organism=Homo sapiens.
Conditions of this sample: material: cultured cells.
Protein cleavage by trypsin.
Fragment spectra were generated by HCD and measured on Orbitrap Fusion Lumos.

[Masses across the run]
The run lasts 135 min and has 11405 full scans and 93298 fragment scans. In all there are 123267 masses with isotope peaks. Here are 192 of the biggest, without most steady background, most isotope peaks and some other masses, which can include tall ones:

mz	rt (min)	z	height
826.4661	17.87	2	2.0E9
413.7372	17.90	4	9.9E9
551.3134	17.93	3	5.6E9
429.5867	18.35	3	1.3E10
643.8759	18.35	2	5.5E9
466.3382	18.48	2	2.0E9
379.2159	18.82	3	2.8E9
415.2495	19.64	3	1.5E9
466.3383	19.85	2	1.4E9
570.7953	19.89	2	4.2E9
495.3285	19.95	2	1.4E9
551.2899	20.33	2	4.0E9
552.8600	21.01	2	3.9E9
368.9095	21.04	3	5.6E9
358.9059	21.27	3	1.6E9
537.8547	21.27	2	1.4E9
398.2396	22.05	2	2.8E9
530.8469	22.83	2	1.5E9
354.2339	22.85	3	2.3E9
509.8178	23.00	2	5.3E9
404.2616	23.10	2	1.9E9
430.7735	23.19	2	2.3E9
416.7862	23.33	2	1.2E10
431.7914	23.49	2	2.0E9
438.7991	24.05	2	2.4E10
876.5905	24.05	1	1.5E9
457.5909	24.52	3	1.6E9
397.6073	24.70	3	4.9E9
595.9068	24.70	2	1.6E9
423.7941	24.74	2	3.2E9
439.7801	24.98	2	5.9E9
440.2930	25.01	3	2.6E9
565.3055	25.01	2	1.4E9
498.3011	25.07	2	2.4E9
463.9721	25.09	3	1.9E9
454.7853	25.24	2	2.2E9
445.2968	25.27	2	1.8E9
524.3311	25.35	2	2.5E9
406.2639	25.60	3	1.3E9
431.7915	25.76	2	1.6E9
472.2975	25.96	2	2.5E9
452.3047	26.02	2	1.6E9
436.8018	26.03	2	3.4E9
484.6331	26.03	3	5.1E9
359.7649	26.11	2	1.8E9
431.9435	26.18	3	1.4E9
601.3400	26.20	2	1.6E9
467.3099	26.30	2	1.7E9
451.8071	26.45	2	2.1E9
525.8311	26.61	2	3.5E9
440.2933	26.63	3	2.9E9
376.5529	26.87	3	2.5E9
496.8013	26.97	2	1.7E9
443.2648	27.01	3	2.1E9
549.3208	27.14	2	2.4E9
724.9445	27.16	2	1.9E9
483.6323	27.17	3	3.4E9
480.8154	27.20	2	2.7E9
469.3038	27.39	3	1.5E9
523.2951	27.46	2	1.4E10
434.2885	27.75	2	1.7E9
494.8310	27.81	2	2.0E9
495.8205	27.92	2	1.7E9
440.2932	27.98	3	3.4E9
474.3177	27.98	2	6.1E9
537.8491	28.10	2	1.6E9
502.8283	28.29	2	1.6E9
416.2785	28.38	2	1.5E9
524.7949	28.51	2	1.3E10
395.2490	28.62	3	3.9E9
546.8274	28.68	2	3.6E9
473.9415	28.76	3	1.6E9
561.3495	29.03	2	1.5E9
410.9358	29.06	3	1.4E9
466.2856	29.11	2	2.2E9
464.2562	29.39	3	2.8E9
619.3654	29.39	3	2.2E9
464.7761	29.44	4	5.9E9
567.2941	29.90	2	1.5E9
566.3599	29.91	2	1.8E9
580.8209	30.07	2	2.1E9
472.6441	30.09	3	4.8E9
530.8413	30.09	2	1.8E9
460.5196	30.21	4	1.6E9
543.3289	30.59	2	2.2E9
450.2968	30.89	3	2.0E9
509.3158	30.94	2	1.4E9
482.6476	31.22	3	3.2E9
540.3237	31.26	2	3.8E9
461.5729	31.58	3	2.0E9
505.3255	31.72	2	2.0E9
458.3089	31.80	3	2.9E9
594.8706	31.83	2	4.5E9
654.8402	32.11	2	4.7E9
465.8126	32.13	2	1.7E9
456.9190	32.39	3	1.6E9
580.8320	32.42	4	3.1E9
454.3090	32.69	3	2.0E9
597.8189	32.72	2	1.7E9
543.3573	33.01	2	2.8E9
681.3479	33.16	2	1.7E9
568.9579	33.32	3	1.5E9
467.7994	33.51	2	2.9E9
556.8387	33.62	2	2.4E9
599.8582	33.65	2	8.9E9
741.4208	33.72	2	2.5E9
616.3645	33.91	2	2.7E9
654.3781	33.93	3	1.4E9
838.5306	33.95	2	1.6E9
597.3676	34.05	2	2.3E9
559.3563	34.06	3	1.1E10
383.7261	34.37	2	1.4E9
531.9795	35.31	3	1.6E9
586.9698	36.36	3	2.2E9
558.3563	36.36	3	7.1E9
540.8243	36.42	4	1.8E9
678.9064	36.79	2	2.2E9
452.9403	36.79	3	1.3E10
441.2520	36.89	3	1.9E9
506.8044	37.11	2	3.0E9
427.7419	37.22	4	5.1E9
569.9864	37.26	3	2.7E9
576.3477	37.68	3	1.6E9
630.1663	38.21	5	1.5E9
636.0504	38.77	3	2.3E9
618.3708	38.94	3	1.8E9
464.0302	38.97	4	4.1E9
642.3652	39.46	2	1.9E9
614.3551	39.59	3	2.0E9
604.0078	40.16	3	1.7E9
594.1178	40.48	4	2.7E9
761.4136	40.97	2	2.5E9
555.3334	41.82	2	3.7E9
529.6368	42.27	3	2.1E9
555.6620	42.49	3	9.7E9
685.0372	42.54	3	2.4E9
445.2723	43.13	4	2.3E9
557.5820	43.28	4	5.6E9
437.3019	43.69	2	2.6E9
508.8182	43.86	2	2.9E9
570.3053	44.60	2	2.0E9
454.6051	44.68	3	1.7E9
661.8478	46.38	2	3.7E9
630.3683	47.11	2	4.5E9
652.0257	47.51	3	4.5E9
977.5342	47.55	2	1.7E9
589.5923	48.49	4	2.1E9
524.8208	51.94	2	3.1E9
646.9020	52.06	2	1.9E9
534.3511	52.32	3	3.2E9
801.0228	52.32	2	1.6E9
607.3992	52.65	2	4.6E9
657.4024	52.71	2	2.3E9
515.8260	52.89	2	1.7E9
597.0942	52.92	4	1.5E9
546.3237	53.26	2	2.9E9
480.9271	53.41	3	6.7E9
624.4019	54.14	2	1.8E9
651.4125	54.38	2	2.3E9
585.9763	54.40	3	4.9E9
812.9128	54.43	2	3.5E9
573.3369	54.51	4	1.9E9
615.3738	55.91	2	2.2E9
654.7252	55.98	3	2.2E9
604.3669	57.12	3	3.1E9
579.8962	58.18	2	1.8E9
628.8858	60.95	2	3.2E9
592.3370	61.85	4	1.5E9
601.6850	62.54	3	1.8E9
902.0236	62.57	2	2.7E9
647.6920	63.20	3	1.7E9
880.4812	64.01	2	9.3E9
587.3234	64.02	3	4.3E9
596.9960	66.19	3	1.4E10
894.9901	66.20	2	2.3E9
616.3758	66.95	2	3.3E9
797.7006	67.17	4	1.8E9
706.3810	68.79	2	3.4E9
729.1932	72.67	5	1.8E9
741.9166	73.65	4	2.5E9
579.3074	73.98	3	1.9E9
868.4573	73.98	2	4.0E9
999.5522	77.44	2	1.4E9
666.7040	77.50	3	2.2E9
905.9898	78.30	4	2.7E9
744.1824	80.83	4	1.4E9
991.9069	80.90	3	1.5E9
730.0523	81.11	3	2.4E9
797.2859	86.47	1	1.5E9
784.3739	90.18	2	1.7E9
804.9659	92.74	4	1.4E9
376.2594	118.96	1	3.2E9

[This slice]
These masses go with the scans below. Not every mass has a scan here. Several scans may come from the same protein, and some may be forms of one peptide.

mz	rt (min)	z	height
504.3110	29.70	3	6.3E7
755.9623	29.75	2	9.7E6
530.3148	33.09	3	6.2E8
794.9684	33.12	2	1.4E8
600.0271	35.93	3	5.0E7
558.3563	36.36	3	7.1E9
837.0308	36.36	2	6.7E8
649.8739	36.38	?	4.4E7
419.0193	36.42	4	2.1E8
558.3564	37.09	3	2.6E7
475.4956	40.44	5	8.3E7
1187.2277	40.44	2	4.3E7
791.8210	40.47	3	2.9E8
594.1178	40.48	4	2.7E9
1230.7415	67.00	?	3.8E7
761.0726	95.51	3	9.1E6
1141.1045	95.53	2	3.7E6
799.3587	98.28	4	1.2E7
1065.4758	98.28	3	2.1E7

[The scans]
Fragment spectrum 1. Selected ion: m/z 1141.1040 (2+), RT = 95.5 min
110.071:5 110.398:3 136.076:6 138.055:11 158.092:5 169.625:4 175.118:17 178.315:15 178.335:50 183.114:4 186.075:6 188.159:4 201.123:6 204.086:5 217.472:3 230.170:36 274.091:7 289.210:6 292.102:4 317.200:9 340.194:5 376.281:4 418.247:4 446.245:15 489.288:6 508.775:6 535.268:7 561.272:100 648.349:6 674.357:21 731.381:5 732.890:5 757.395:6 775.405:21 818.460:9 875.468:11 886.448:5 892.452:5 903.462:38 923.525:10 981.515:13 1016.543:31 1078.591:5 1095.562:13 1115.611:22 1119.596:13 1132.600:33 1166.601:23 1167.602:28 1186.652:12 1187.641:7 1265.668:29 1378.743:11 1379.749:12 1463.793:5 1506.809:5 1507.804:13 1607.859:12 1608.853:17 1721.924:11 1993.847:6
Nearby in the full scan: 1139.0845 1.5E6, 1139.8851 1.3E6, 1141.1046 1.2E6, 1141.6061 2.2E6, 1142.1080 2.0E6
Sequences that fit:
1. [+229.1629]-SEDITQIVANYGLIC[+57.0215]VTR, probability 99%
From: Nicotinamide/nicotinic acid mononucleotide adenylyltransferase 1 (NMNAT1, Q9HAN9)
Ion assignments: 136.076 [Imm-Y]; 158.092 [y1-NH3]; 175.118 [y1]; 183.114 [internal VT-H2O]; 201.123 [internal VT]; 230.170 [cleaved tag]; 289.210 [a1]; 317.200 [b1]; 418.247 [a2]; 446.245 [b2]; 535.268 [y4]; 561.272 [b3]; 648.349 [y5]; 674.357 [b4]; 757.395 [b5-H2O]; 775.405 [b5]; 818.460 [y7]; 875.468 [a6]; 903.462 [b6]; 981.515 [y8]; 1016.543 [b7]; 1095.562 [y9]; 1115.611 [b8]; 1132.600 [p-NH3++]; 1166.601 [y10]; 1167.602 [y10 M+1]; 1186.652 [b9]; 1265.668 [y11]; 1378.743 [y12]; 1379.749 [y12 M+1]; 1506.809 [y13]; 1607.859 [y14]; 1608.853 [y14 M+1]

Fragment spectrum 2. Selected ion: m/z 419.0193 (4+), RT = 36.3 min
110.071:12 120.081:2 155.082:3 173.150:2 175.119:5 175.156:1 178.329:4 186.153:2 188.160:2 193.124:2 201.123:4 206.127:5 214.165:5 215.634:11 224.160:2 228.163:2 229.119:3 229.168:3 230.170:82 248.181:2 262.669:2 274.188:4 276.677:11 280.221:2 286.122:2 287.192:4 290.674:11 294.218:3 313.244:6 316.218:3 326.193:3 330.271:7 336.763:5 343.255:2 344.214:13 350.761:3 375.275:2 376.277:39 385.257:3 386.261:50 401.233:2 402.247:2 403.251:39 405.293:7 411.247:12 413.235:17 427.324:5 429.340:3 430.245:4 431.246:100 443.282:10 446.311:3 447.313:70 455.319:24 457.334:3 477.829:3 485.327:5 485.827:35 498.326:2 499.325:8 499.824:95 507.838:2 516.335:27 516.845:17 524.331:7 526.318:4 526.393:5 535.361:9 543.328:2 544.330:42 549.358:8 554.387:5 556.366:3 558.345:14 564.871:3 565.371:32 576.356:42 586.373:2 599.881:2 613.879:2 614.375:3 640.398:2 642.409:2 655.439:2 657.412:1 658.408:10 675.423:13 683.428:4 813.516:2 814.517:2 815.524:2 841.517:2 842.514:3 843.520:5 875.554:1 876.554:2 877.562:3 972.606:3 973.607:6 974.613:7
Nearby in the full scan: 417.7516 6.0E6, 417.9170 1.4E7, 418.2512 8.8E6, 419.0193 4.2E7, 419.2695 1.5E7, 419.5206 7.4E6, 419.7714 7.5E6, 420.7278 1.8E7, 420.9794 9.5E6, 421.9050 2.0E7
Sequences that fit:
1. [+229.1629]-GGSLPK[+229.1629]VEAK[+229.1629], probability 99%
From: Nucleophosmin (NPM1, P06748)
Ion assignments: 201.123 [internal SL]; 224.160 [y2++]; 229.119 [internal VE]; 230.170 [cleaved tag]; 287.192 [b1]; 316.218 [a2]; 344.214 [b2]; 376.277 [y1]; 403.251 [a3]; 413.235 [b3-H2O]; 427.324 [internal PK[+229.1629]-CO]; 429.340 [internal K[+229.1629]V-CO]; 431.246 [b3]; 447.313 [y2]; 455.319 [internal PK[+229.1629]]; 457.334 [internal K[+229.1629]V]; 499.824 [b6++]; 507.838 [y5-H2O++]; 516.335 [a4]; 516.845 [y5++]; 526.318 [b4-H2O]; 544.330 [b4]; 549.358 [b7++]; 554.387 [internal PK[+229.1629]V]; 556.366 [y6-H2O++]; 558.345 [y3-H2O]; 565.371 [y6++]; 576.356 [y3]; 586.373 [internal K[+229.1629]VE]; 613.879 [b8++]; 640.398 [b9-H2O++]; 655.439 [internal SLPK[+229.1629]]; 657.412 [y4-H2O]; 675.423 [y4]; 683.428 [internal PK[+229.1629]VE]

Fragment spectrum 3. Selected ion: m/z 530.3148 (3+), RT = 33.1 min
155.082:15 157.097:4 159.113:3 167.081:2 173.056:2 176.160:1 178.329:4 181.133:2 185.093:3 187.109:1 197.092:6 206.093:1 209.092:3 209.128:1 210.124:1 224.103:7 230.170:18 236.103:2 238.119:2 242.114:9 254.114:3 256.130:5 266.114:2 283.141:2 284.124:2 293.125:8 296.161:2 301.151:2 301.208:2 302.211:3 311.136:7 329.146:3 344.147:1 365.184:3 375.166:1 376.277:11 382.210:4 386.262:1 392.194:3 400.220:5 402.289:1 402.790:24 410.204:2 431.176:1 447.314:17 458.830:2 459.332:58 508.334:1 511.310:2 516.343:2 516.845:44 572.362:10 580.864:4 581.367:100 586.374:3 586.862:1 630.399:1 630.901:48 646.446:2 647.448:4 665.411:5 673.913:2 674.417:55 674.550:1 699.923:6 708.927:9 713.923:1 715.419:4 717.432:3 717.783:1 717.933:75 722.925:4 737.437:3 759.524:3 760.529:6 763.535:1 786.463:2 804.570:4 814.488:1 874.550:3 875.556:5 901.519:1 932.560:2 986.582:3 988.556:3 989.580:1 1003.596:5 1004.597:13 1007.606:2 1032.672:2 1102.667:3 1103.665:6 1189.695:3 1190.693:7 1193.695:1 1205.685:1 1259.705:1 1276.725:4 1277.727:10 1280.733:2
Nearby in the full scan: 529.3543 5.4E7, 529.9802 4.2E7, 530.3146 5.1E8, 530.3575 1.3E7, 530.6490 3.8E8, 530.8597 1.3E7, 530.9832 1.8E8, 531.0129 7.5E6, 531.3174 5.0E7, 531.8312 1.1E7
Sequences that fit:
1. GPSSVEDIK[+229.1629]AK[+229.1629], probability 99%
From: Nucleophosmin (NPM1, P06748)
Ion assignments: 155.082 [b2]; 157.097 [internal PS-CO]; 159.113 [internal SV-CO]; 167.081 [internal PS-H2O]; 185.093 [internal PS]; 187.109 [internal SV]; 224.103 [b3-H2O]; 230.170 [cleaved tag]; 242.114 [b3]; 301.151 [a4]; 311.136 [b4-H2O]; 329.146 [b4]; 344.147 [internal VED]; 376.277 [y1]; 402.790 [y3++]; 410.204 [b5-H2O]; 431.176 [internal SVED]; 447.314 [y2]; 459.332 [y4++]; 508.334 [y5-NH3++]; 511.310 [y10+++]; 516.845 [y5++]; 572.362 [y6-H2O++]; 581.367 [y6++]; 586.374 [internal DIK[+229.1629]]; 630.901 [y7++]; 665.411 [y8-H2O++]; 674.417 [y8++]; 708.927 [y9-H2O++]; 715.419 [internal EDIK[+229.1629]]; 717.933 [y9++]; 804.570 [y3]

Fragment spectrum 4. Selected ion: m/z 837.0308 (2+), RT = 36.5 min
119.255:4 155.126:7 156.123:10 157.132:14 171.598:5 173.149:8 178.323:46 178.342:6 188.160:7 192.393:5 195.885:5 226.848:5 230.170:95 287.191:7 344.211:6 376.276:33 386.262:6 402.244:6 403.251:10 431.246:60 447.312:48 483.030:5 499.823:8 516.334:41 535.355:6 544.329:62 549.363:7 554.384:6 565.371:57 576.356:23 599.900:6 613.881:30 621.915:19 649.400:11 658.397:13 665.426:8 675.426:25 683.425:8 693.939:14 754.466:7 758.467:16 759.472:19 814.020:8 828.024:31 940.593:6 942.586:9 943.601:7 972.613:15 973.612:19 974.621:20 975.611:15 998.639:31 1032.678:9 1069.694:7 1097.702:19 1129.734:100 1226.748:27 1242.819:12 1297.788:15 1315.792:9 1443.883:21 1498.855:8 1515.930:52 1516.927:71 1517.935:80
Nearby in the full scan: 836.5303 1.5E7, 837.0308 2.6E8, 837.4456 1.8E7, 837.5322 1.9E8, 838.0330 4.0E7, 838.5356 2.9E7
Same neutral mass as scan 2, in a different charge state and at about the same time. Shared peaks include scan 2's b6++, b7++, b8++, y1, y2, y3, y4 and y6++.
Sequences that fit:
1. [+229.1629]-GGSLPK[+229.1629]VEAK[+229.1629], probability 99%
From: Nucleophosmin (NPM1, P06748)
Ion assignments: 230.170 [cleaved tag]; 287.191 [b1]; 344.211 [b2]; 376.276 [y1]; 403.251 [a3]; 431.246 [b3]; 447.312 [y2]; 499.823 [b6++]; 516.334 [a4]; 544.329 [b4]; 549.363 [b7++]; 554.384 [internal PK[+229.1629]V]; 565.371 [y6++]; 576.356 [y3]; 613.881 [b8++]; 621.915 [y7++]; 649.400 [b9++]; 658.397 [y4-NH3]; 665.426 [y8++]; 675.426 [y4]; 683.425 [internal PK[+229.1629]VE]; 693.939 [y9++]; 754.466 [internal PK[+229.1629]VEA]; 828.024 [p-H2O++]; 998.639 [b6]; 1032.678 [y5]; 1097.702 [b7]; 1129.734 [y6]; 1226.748 [b8]; 1242.819 [y7]; 1297.788 [b9]

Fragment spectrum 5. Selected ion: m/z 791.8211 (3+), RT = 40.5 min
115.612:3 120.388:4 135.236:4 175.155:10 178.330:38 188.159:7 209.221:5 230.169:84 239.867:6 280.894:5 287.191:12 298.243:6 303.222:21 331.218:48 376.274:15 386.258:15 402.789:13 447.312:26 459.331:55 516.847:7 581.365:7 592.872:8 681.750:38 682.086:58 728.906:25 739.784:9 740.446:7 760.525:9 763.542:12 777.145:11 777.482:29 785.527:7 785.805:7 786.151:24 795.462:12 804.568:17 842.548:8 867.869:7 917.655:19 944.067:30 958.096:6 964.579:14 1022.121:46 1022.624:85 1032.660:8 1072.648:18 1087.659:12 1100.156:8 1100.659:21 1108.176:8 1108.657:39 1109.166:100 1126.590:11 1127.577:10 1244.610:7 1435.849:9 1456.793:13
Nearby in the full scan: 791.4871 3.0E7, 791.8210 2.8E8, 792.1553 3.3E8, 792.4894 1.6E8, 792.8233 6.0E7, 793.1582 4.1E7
Against scan 3, this peptide measures about 784.52 Da heavier. Recurring here: scan 3's y1, y2, y3, y3++, y4++, y5++ and y6++.
Sequences that fit:
1. [+229.1629]-TPK[+229.1629]GPSSVEDIK[+229.1629]AK[+229.1629], probability 99%
From: Nucleophosmin (NPM1, P06748)
Ion assignments: 230.169 [cleaved tag]; 303.222 [a1]; 331.218 [b1]; 376.274 [y1]; 402.789 [y3++]; 447.312 [y2]; 459.331 [y4++]; 516.847 [y5++]; 581.365 [y6++]; 681.750 [y13+++]; 682.086 [y13+++ M+1]; 728.906 [b10++]; 785.527 [b3]; 786.151 [p-NH3+++]; 804.568 [y3]; 842.548 [b4]; 917.655 [y4]; 1022.121 [y13++]; 1022.624 [y13++ M+1]; 1456.793 [b10]

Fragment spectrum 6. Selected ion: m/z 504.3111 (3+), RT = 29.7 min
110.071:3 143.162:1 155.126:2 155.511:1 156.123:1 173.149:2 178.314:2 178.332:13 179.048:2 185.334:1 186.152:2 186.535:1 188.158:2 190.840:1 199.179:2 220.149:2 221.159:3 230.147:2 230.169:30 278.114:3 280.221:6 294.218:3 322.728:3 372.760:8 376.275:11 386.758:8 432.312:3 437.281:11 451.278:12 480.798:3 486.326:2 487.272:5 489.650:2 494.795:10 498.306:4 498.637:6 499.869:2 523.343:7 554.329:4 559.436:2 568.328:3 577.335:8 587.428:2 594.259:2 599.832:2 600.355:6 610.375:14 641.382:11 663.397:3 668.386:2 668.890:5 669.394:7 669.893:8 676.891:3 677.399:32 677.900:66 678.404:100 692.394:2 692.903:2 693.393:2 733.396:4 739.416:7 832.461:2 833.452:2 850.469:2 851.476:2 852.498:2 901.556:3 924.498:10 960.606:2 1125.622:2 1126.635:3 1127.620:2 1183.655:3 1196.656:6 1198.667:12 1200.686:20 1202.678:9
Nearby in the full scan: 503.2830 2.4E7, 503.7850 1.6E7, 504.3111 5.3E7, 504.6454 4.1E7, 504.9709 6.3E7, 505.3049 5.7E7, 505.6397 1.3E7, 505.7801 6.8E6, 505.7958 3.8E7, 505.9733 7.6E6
Sequences that fit:
1. [+229.1629]-K[+229.1629]GQESFK[+229.1629], probability 99%
From: Nucleophosmin (NPM1, P06748)
Ion assignments: 230.169 [cleaved tag]; 294.218 [b1++]; 322.728 [b2++]; 376.275 [y1]; 386.758 [b3++]; 451.278 [b4++]; 494.795 [b5++]; 498.306 [p-H2O+++]; 498.637 [p-NH3+++]; 523.343 [y2]; 559.436 [a1]; 568.328 [b6++]; 587.428 [b1]; 610.375 [y3]; 739.416 [y4]; 901.556 [b4]; 924.498 [y6]

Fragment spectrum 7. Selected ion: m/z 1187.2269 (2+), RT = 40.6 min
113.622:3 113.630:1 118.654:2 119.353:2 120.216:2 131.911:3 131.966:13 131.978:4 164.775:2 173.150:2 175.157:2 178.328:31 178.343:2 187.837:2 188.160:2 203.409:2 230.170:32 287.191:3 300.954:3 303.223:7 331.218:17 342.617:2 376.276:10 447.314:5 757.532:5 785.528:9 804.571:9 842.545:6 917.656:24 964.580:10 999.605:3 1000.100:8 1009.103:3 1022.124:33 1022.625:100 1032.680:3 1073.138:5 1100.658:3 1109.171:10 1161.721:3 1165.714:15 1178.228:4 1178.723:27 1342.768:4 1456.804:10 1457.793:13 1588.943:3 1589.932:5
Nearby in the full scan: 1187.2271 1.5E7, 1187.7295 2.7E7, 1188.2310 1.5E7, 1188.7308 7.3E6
The same neutral mass as scan 5, at another charge and at about the same time. The peaks in common include that scan's b3, b4, b10, y1, y2, y3, y4 and y13++.
Sequences that fit:
1. [+229.1629]-TPK[+229.1629]GPSSVEDIK[+229.1629]AK[+229.1629], probability 99%
From: Nucleophosmin (NPM1, P06748)
Ion assignments: 230.170 [cleaved tag]; 303.223 [a1]; 331.218 [b1]; 376.276 [y1]; 447.314 [y2]; 757.532 [a3]; 785.528 [b3]; 804.571 [y3]; 842.545 [b4]; 917.656 [y4]; 999.605 [b13++]; 1022.124 [y13++]; 1032.680 [y5]; 1161.721 [y6]; 1178.228 [p-H2O++]; 1178.723 [p-NH3++]; 1456.804 [b10]; 1588.943 [y11]

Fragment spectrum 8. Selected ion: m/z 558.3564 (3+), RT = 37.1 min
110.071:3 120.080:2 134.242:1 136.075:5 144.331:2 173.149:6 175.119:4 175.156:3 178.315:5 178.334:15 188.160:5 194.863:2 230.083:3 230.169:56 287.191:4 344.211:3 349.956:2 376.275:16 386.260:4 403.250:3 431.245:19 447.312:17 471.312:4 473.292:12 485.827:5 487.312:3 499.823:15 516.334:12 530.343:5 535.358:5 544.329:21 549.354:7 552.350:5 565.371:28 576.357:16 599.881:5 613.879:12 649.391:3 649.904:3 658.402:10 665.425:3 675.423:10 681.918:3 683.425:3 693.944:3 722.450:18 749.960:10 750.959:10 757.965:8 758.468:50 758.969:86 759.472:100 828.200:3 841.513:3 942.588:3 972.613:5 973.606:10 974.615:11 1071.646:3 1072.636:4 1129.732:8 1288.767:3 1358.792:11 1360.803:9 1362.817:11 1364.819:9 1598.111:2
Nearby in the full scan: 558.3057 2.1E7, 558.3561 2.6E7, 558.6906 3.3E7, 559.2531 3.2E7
Same neutral mass as scan 4, at another charge. The peaks in common include scan 4's y1, y2, y3, y4, y6, y6++, y8++ and y9++.
Sequences that fit:
1. [+229.1629]-GGSLPK[+229.1629]VEAK[+229.1629], probability 99%
From: Nucleophosmin (NPM1, P06748)
Ion assignments: 230.169 [cleaved tag]; 287.191 [b1]; 344.211 [b2]; 376.275 [y1]; 403.250 [a3]; 431.245 [b3]; 447.312 [y2]; 499.823 [b6++]; 516.334 [a4]; 544.329 [b4]; 549.354 [b7++]; 552.350 [p-H2O+++]; 565.371 [y6++]; 576.357 [y3]; 613.879 [b8++]; 649.391 [b9++]; 658.402 [y4-NH3]; 665.425 [y8++]; 675.423 [y4]; 683.425 [internal PK[+229.1629]VE]; 693.944 [y9++]; 1129.732 [y6]

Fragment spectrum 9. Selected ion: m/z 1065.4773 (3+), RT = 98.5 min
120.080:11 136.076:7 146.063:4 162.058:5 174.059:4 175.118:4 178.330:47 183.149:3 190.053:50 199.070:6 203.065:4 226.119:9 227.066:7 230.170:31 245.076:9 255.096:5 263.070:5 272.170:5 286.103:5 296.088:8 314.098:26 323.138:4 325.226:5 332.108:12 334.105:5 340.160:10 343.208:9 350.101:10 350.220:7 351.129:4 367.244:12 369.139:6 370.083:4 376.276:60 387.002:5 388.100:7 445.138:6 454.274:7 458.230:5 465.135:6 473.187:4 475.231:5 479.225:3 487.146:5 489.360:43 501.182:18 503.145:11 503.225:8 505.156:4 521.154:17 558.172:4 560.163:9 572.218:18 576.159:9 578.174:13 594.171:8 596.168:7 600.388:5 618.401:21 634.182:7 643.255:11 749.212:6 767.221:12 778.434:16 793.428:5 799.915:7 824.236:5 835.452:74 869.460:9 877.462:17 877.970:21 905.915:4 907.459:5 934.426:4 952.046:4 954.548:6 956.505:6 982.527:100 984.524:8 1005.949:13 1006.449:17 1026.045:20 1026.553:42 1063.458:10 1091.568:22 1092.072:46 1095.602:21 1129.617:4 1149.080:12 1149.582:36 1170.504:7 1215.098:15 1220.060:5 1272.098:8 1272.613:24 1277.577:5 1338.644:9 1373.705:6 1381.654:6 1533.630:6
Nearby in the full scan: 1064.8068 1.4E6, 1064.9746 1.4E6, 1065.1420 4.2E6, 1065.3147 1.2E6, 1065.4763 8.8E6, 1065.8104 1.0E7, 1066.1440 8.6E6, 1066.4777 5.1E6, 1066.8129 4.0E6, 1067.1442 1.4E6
Sequences that fit:
1. [+42.0106]-M[+15.9949]EDSMDMDMSPLRPQNYLFGC[+57.0215]ELK[+229.1629], probability 95%
From: Nucleophosmin (NPM1, P06748)
Ion assignments: 120.080 [Imm-F]; 136.076 [Imm-Y]; 162.058 [a1]; 190.053 [b1]; 203.065 [internal DS]; 226.119 [internal PQ]; 227.066 [internal ED-H2O]; 230.170 [cleaved tag]; 245.076 [internal ED]; 255.096 [b2-CH4SO]; 314.098 [internal EDS-H2O]; 332.108 [internal EDS]; 334.105 [internal DSM]; 340.160 [internal PQN]; 367.244 [internal PLR]; 376.276 [y1]; 454.274 [internal SPLR]; 489.360 [y2]; 503.145 [b4-H2O]; 503.225 [internal PQNY]; 521.154 [b4]; 600.388 [y3-H2O]; 618.401 [y3]; 634.182 [b5-H2O]; 749.212 [b6-H2O]; 767.221 [b6]; 778.434 [y4]; 835.452 [y5]; 877.462 [y12++]; 877.970 [y12++ M+1]; 982.527 [y6]; 1026.045 [y15++]; 1026.553 [y15++ M+1]; 1091.568 [y16++]; 1092.072 [y16++ M+1]; 1095.602 [y7]; 1149.080 [y17++]

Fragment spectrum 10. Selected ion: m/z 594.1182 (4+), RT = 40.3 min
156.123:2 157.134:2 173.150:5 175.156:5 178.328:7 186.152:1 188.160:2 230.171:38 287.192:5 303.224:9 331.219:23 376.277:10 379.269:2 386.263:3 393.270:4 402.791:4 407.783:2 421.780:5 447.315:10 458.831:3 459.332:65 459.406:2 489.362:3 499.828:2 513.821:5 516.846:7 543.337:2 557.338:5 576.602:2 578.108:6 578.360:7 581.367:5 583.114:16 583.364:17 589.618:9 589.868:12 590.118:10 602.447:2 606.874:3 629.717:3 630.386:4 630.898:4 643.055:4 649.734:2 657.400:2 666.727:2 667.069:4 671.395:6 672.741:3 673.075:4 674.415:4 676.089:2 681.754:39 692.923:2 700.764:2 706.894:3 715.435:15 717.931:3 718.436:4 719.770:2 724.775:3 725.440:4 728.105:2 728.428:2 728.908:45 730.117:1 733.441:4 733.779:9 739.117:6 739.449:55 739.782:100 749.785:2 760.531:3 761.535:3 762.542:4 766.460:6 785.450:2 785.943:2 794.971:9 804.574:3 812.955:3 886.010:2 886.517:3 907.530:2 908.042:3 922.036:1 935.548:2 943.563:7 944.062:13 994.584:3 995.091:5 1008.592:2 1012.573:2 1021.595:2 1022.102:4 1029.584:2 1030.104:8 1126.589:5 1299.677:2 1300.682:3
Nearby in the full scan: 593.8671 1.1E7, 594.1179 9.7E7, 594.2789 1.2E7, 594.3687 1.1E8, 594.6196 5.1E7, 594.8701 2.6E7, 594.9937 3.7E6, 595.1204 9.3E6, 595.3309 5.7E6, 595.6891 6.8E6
The same neutral mass as scan 5, at another charge and at about the same time. Recurring here: that scan's y1, y2, y3, y3++, y4++, y5++, y6++ and y13+++.
Sequences that fit:
1. [+229.1629]-TPK[+229.1629]GPSSVEDIK[+229.1629]AK[+229.1629], probability 99%
From: Nucleophosmin (NPM1, P06748)
Ion assignments: 230.171 [cleaved tag]; 303.224 [a1]; 331.219 [b1]; 376.277 [y1]; 393.270 [b3++]; 402.791 [y3++]; 421.780 [b4++]; 447.315 [y2]; 459.332 [y4++]; 513.821 [b6++]; 516.846 [y5++]; 557.338 [b7++]; 581.367 [y6++]; 589.618 [p-H2O++++]; 589.868 [p-NH3++++]; 590.118 [p-NH3++++ M+1]; 606.874 [b8++]; 630.898 [y7++]; 643.055 [b12+++]; 671.395 [b9++]; 674.415 [y8++]; 681.754 [y13+++]; 717.931 [y9++]; 718.436 [y9++ M+1]; 728.908 [b10++]; 766.460 [y10++]; 785.450 [b11++]; 794.971 [y11++]; 804.574 [y3]

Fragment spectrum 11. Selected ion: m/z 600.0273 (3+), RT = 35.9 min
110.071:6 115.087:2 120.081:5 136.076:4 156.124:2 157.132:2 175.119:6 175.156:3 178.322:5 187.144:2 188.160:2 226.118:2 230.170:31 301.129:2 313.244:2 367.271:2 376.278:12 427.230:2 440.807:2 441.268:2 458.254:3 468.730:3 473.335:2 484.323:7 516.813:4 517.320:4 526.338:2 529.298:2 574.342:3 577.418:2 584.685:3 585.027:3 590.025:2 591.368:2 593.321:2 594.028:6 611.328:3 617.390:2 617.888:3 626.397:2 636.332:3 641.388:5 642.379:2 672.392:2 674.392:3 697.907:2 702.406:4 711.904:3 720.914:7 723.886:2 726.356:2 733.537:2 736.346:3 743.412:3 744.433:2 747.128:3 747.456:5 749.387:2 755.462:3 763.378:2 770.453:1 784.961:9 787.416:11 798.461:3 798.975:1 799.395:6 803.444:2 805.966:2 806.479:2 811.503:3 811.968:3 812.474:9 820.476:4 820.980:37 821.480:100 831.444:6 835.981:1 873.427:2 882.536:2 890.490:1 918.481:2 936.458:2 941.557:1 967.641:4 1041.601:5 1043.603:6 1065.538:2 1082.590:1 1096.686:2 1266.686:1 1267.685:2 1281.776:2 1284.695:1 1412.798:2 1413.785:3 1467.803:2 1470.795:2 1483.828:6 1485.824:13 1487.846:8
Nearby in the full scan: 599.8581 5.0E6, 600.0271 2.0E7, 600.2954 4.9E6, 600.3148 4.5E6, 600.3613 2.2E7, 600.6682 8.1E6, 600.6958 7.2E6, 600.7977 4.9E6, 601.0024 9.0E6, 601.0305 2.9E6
Sequences that fit:
1. [+229.1629]-SK[+72.0211]GQESFK[+229.1629]K[+229.1629], probability 40%
From: Nucleophosmin (NPM1, P06748), if the peptide is right
Ion assignments: 120.081 [Imm-F]; 230.170 [cleaved tag]; 367.271 [y2++]; 376.278 [y1]; 440.807 [y3++]; 484.323 [y4++]; 517.320 [b2]; 574.342 [b3]; 594.028 [p-H2O+++]; 641.388 [y7++]; 702.406 [b4]; 711.904 [b8++]; 733.537 [y2]; 831.444 [b5]; 918.481 [b6]; 967.641 [y4]; 1065.538 [b7]; 1096.686 [y5]; 1281.776 [y7]

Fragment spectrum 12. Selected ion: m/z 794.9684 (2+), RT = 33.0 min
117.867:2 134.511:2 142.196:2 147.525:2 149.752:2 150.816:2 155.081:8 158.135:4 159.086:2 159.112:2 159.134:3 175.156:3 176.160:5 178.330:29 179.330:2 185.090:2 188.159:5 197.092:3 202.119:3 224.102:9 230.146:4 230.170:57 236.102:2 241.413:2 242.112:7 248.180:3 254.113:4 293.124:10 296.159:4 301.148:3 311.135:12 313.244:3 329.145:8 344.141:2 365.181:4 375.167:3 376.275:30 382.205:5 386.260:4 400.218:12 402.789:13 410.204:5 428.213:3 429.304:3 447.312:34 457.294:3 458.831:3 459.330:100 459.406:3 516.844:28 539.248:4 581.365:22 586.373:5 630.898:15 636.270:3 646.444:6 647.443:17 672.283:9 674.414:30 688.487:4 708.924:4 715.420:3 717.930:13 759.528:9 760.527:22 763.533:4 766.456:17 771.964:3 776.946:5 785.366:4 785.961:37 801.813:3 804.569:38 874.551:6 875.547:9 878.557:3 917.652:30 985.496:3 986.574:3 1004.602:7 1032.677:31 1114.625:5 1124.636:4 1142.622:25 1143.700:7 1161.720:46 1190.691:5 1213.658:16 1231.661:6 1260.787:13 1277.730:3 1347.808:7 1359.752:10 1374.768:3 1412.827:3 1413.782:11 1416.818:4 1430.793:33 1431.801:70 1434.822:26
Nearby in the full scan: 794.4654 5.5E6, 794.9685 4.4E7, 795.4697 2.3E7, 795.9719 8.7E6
The same neutral mass as scan 3, in a different charge state and at about the same time. Recurring here: scan 3's y1, y2, y3, y5++, y6++, y7++, y8++ and y9++.
Sequences that fit:
1. GPSSVEDIK[+229.1629]AK[+229.1629], probability 99%
From: Nucleophosmin (NPM1, P06748)
Ion assignments: 155.081 [b2]; 185.090 [internal PS]; 224.102 [b3-H2O]; 230.170 [cleaved tag]; 242.112 [b3]; 301.148 [a4]; 311.135 [b4-H2O]; 329.145 [b4]; 344.141 [internal VED]; 376.275 [y1]; 400.218 [a5]; 410.204 [b5-H2O]; 428.213 [b5]; 429.304 [y2-H2O]; 447.312 [y2]; 516.844 [y5++]; 539.248 [b6-H2O]; 581.365 [y6++]; 586.373 [internal DIK[+229.1629]]; 630.898 [y7++]; 672.283 [b7]; 674.414 [y8++]; 708.924 [y9-H2O++]; 715.420 [internal EDIK[+229.1629]]; 717.930 [y9++]; 766.456 [y10++]; 785.366 [b8]; 785.961 [p-H2O++]; 804.569 [y3]; 917.652 [y4]; 1032.677 [y5]; 1114.625 [a9]; 1142.622 [b9]; 1143.700 [y6-H2O]; 1161.720 [y6]; 1213.658 [b10]; 1260.787 [y7]

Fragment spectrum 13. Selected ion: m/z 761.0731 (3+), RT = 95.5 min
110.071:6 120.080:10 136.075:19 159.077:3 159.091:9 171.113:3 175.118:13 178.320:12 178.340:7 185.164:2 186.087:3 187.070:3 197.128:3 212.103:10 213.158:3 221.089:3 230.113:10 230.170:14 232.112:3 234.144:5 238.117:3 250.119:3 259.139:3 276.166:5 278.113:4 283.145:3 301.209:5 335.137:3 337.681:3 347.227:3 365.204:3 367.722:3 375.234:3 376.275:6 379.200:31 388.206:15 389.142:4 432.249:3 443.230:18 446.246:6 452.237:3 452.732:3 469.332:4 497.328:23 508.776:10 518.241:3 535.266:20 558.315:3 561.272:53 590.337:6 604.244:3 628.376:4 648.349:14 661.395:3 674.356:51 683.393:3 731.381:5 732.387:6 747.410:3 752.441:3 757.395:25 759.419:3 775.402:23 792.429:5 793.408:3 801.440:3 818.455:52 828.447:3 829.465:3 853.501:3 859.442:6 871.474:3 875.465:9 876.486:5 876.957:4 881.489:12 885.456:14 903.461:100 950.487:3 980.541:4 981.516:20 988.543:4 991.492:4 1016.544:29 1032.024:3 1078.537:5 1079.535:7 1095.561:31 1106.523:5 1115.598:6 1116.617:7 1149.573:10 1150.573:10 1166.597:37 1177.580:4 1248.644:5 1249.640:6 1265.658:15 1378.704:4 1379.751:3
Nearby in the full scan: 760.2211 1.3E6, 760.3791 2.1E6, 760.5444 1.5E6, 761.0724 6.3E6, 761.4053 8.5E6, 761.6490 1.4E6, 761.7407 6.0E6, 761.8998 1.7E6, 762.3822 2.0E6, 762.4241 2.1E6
The same neutral mass as scan 1, in a different charge state and at about the same time. Shared peaks include that scan's y1, y4, y5, y7, y8, y9, y10 and y11.
Sequences that fit:
1. [+229.1629]-SEDITQIVANYGLIC[+57.0215]VTR, probability 99%
From: Nicotinamide/nicotinic acid mononucleotide adenylyltransferase 1 (NMNAT1, Q9HAN9)
Ion assignments: 136.075 [Imm-Y]; 171.113 [internal VA]; 175.118 [y1]; 185.164 [internal IV-CO]; 186.087 [internal AN]; 212.103 [internal TQ-H2O]; 213.158 [internal IV]; 221.089 [internal YG]; 230.113 [internal TQ]; 230.170 [cleaved tag]; 250.119 [internal NY-CO]; 259.139 [y2-NH3]; 276.166 [y2]; 278.113 [internal NY]; 335.137 [internal NYG]; 375.234 [y3]; 446.246 [b2]; 518.241 [y4-NH3]; 535.266 [y4]; 561.272 [b3]; 648.349 [y5]; 674.356 [b4]; 747.410 [a5]; 757.395 [b5-H2O]; 775.402 [b5]; 818.455 [y7]; 875.465 [a6]; 885.456 [b6-H2O]; 903.461 [b6]; 981.516 [y8]; 1016.544 [b7]; 1078.537 [y9-NH3]; 1095.561 [y9]; 1149.573 [y10-NH3]; 1150.573 [y10-NH3 M+1]; 1166.597 [y10]; 1248.644 [y11-NH3]; 1249.640 [y11-NH3 M+1]; 1265.658 [y11]

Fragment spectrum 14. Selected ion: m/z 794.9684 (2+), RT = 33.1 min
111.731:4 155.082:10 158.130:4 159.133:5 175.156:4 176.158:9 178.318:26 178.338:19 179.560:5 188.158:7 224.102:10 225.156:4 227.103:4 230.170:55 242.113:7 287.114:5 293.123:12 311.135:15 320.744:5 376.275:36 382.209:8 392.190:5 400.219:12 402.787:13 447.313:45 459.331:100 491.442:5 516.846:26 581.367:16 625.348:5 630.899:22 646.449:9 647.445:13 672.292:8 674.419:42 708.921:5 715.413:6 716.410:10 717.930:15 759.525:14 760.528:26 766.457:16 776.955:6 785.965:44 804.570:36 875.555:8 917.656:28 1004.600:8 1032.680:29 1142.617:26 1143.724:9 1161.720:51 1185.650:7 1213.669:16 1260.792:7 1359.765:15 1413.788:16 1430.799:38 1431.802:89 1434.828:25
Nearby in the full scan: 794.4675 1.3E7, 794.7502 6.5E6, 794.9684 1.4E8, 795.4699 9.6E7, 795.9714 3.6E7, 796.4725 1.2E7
The same precursor as scan 12 and at about the same time. The peaks in common include scan 12's y5++, y6, y6++, y7, y7++, y8++, y9++ and y10++.
Sequences that fit:
1. GPSSVEDIK[+229.1629]AK[+229.1629], probability 99%
From: Nucleophosmin (NPM1, P06748)
Ion assignments: 155.082 [b2]; 224.102 [b3-H2O]; 230.170 [cleaved tag]; 242.113 [b3]; 311.135 [b4-H2O]; 376.275 [y1]; 447.313 [y2]; 516.846 [y5++]; 581.367 [y6++]; 630.899 [y7++]; 672.292 [b7]; 674.419 [y8++]; 708.921 [y9-H2O++]; 715.413 [internal EDIK[+229.1629]]; 717.930 [y9++]; 766.457 [y10++]; 785.965 [p-H2O++]; 804.570 [y3]; 917.656 [y4]; 1032.680 [y5]; 1142.617 [b9]; 1143.724 [y6-H2O]; 1161.720 [y6]; 1213.669 [b10]; 1260.792 [y7]

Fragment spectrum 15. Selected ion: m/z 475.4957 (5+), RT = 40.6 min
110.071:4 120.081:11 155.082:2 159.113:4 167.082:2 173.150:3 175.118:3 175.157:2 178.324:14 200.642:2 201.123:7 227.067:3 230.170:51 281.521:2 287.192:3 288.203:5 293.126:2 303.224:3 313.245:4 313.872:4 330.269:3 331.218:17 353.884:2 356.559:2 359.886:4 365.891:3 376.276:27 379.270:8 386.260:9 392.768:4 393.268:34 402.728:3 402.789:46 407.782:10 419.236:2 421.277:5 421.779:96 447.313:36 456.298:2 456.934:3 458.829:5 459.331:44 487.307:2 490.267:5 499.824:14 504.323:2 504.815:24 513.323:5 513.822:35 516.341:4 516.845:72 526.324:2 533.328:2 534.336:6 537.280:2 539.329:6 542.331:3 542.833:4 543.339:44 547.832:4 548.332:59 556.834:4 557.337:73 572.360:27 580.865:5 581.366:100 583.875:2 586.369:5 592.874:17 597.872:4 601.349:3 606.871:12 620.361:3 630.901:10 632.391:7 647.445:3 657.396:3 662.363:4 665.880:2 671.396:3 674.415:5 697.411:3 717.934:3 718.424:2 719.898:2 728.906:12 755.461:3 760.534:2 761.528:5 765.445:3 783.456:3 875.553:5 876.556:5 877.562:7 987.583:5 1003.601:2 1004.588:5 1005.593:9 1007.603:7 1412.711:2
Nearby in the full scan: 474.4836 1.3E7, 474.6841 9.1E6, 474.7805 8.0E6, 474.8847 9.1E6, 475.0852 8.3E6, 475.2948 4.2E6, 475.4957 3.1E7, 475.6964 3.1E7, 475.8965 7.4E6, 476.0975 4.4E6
Same neutral mass as scan 5, at another charge and at about the same time. Recurring here: that scan's b1, b10++, y1, y2, y3++, y4++, y5++ and y6++.
Sequences that fit:
1. [+229.1629]-TPK[+229.1629]GPSSVEDIK[+229.1629]AK[+229.1629], probability 99%
From: Nucleophosmin (NPM1, P06748)
Ion assignments: 155.082 [internal GP]; 230.170 [cleaved tag]; 303.224 [a1]; 331.218 [b1]; 376.276 [y1]; 393.268 [b3++]; 402.789 [y3++]; 421.779 [b4++]; 447.313 [y2]; 459.331 [y4++]; 504.815 [b6-H2O++]; 513.822 [b6++]; 516.845 [y5++]; 548.332 [b7-H2O++]; 557.337 [b7++]; 572.360 [y6-H2O++]; 581.366 [y6++]; 597.872 [b8-H2O++]; 606.871 [b8++]; 630.901 [y7++]; 671.396 [b9++]; 674.415 [y8++]; 717.934 [y9++]; 719.898 [b10-H2O++]; 728.906 [b10++]; 783.456 [internal PK[+229.1629]GPSS]

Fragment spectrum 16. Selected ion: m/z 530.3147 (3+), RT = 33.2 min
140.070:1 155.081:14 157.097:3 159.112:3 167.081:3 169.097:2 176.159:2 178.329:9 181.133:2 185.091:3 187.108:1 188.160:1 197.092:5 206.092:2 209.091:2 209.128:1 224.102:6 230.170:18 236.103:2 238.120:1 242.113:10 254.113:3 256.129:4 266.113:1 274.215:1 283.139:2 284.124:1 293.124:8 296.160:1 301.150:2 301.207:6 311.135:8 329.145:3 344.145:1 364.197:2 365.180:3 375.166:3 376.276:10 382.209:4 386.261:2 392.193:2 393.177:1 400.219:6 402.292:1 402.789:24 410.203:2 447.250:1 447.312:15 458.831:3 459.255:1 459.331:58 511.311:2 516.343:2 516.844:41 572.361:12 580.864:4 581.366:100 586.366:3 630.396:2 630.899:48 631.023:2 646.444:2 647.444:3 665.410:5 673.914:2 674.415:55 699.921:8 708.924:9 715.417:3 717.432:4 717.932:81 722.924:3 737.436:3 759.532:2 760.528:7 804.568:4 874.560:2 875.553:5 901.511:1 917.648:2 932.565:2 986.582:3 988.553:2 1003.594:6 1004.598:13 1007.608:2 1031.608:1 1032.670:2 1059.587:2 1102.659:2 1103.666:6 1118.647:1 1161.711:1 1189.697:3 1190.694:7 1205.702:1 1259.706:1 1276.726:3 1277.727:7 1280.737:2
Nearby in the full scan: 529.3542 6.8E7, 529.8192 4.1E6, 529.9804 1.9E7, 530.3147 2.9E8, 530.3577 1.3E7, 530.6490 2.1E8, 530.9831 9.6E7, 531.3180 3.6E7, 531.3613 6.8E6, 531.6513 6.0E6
The same neutral mass as scan 12, in a different charge state and at about the same time. The peaks in common include scan 12's y2, y3, y4, y5++, y6++, y7++, y8++ and y9++.
Sequences that fit:
1. GPSSVEDIK[+229.1629]AK[+229.1629], probability 99%
From: Nucleophosmin (NPM1, P06748)
Ion assignments: 155.081 [b2]; 157.097 [internal PS-CO]; 159.112 [internal SV-CO]; 167.081 [internal PS-H2O]; 169.097 [internal SV-H2O]; 185.091 [internal PS]; 187.108 [internal SV]; 224.102 [b3-H2O]; 230.170 [cleaved tag]; 242.113 [b3]; 301.150 [a4]; 311.135 [b4-H2O]; 329.145 [b4]; 344.145 [internal VED]; 376.276 [y1]; 402.789 [y3++]; 410.203 [b5-H2O]; 447.312 [y2]; 459.331 [y4++]; 511.311 [y10+++]; 516.844 [y5++]; 572.361 [y6-H2O++]; 581.366 [y6++]; 630.899 [y7++]; 665.410 [y8-H2O++]; 674.415 [y8++]; 708.924 [y9-H2O++]; 715.417 [internal EDIK[+229.1629]]; 717.932 [y9++]; 804.568 [y3]; 917.648 [y4]

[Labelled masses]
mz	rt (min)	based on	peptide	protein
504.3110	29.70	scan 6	[+229.1629]-K[+229.1629]GQESFK[+229.1629]	NPM1
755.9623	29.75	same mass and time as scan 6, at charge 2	[+229.1629]-K[+229.1629]GQESFK[+229.1629]	NPM1
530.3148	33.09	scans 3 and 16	GPSSVEDIK[+229.1629]AK[+229.1629]	NPM1
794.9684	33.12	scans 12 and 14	GPSSVEDIK[+229.1629]AK[+229.1629]	NPM1
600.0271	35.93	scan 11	[+229.1629]-SK[+72.0211]GQESFK[+229.1629]K[+229.1629] (only a guess)	NPM1, if the peptide is right
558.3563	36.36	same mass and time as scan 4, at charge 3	[+229.1629]-GGSLPK[+229.1629]VEAK[+229.1629]	NPM1
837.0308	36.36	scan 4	[+229.1629]-GGSLPK[+229.1629]VEAK[+229.1629]	NPM1
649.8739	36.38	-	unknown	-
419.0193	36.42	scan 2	[+229.1629]-GGSLPK[+229.1629]VEAK[+229.1629]	NPM1
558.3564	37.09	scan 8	[+229.1629]-GGSLPK[+229.1629]VEAK[+229.1629]	NPM1
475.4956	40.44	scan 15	[+229.1629]-TPK[+229.1629]GPSSVEDIK[+229.1629]AK[+229.1629]	NPM1
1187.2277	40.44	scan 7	[+229.1629]-TPK[+229.1629]GPSSVEDIK[+229.1629]AK[+229.1629]	NPM1
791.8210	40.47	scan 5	[+229.1629]-TPK[+229.1629]GPSSVEDIK[+229.1629]AK[+229.1629]	NPM1
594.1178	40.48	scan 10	[+229.1629]-TPK[+229.1629]GPSSVEDIK[+229.1629]AK[+229.1629]	NPM1
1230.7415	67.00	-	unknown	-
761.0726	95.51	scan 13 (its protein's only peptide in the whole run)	[+229.1629]-SEDITQIVANYGLIC[+57.0215]VTR	NMNAT1 (rests on one peptide)
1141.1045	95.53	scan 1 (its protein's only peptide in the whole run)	[+229.1629]-SEDITQIVANYGLIC[+57.0215]VTR	NMNAT1 (rests on one peptide)
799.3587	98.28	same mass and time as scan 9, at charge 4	[+42.0106]-M[+15.9949]EDSMDMDMSPLRPQNYLFGC[+57.0215]ELK[+229.1629]	NPM1
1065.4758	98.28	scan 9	[+42.0106]-M[+15.9949]EDSMDMDMSPLRPQNYLFGC[+57.0215]ELK[+229.1629]	NPM1

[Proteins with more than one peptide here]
- Scans 2, 3, 4, 5, 6, 7, 8, 9, 10, 12, 14, 15 and 16: 5 peptides of Nucleophosmin (NPM1, P06748). These scans cover residues 1-24, 223-229, 237-250 and 258-267 of its 294 residues. Scan 11 may belong here too.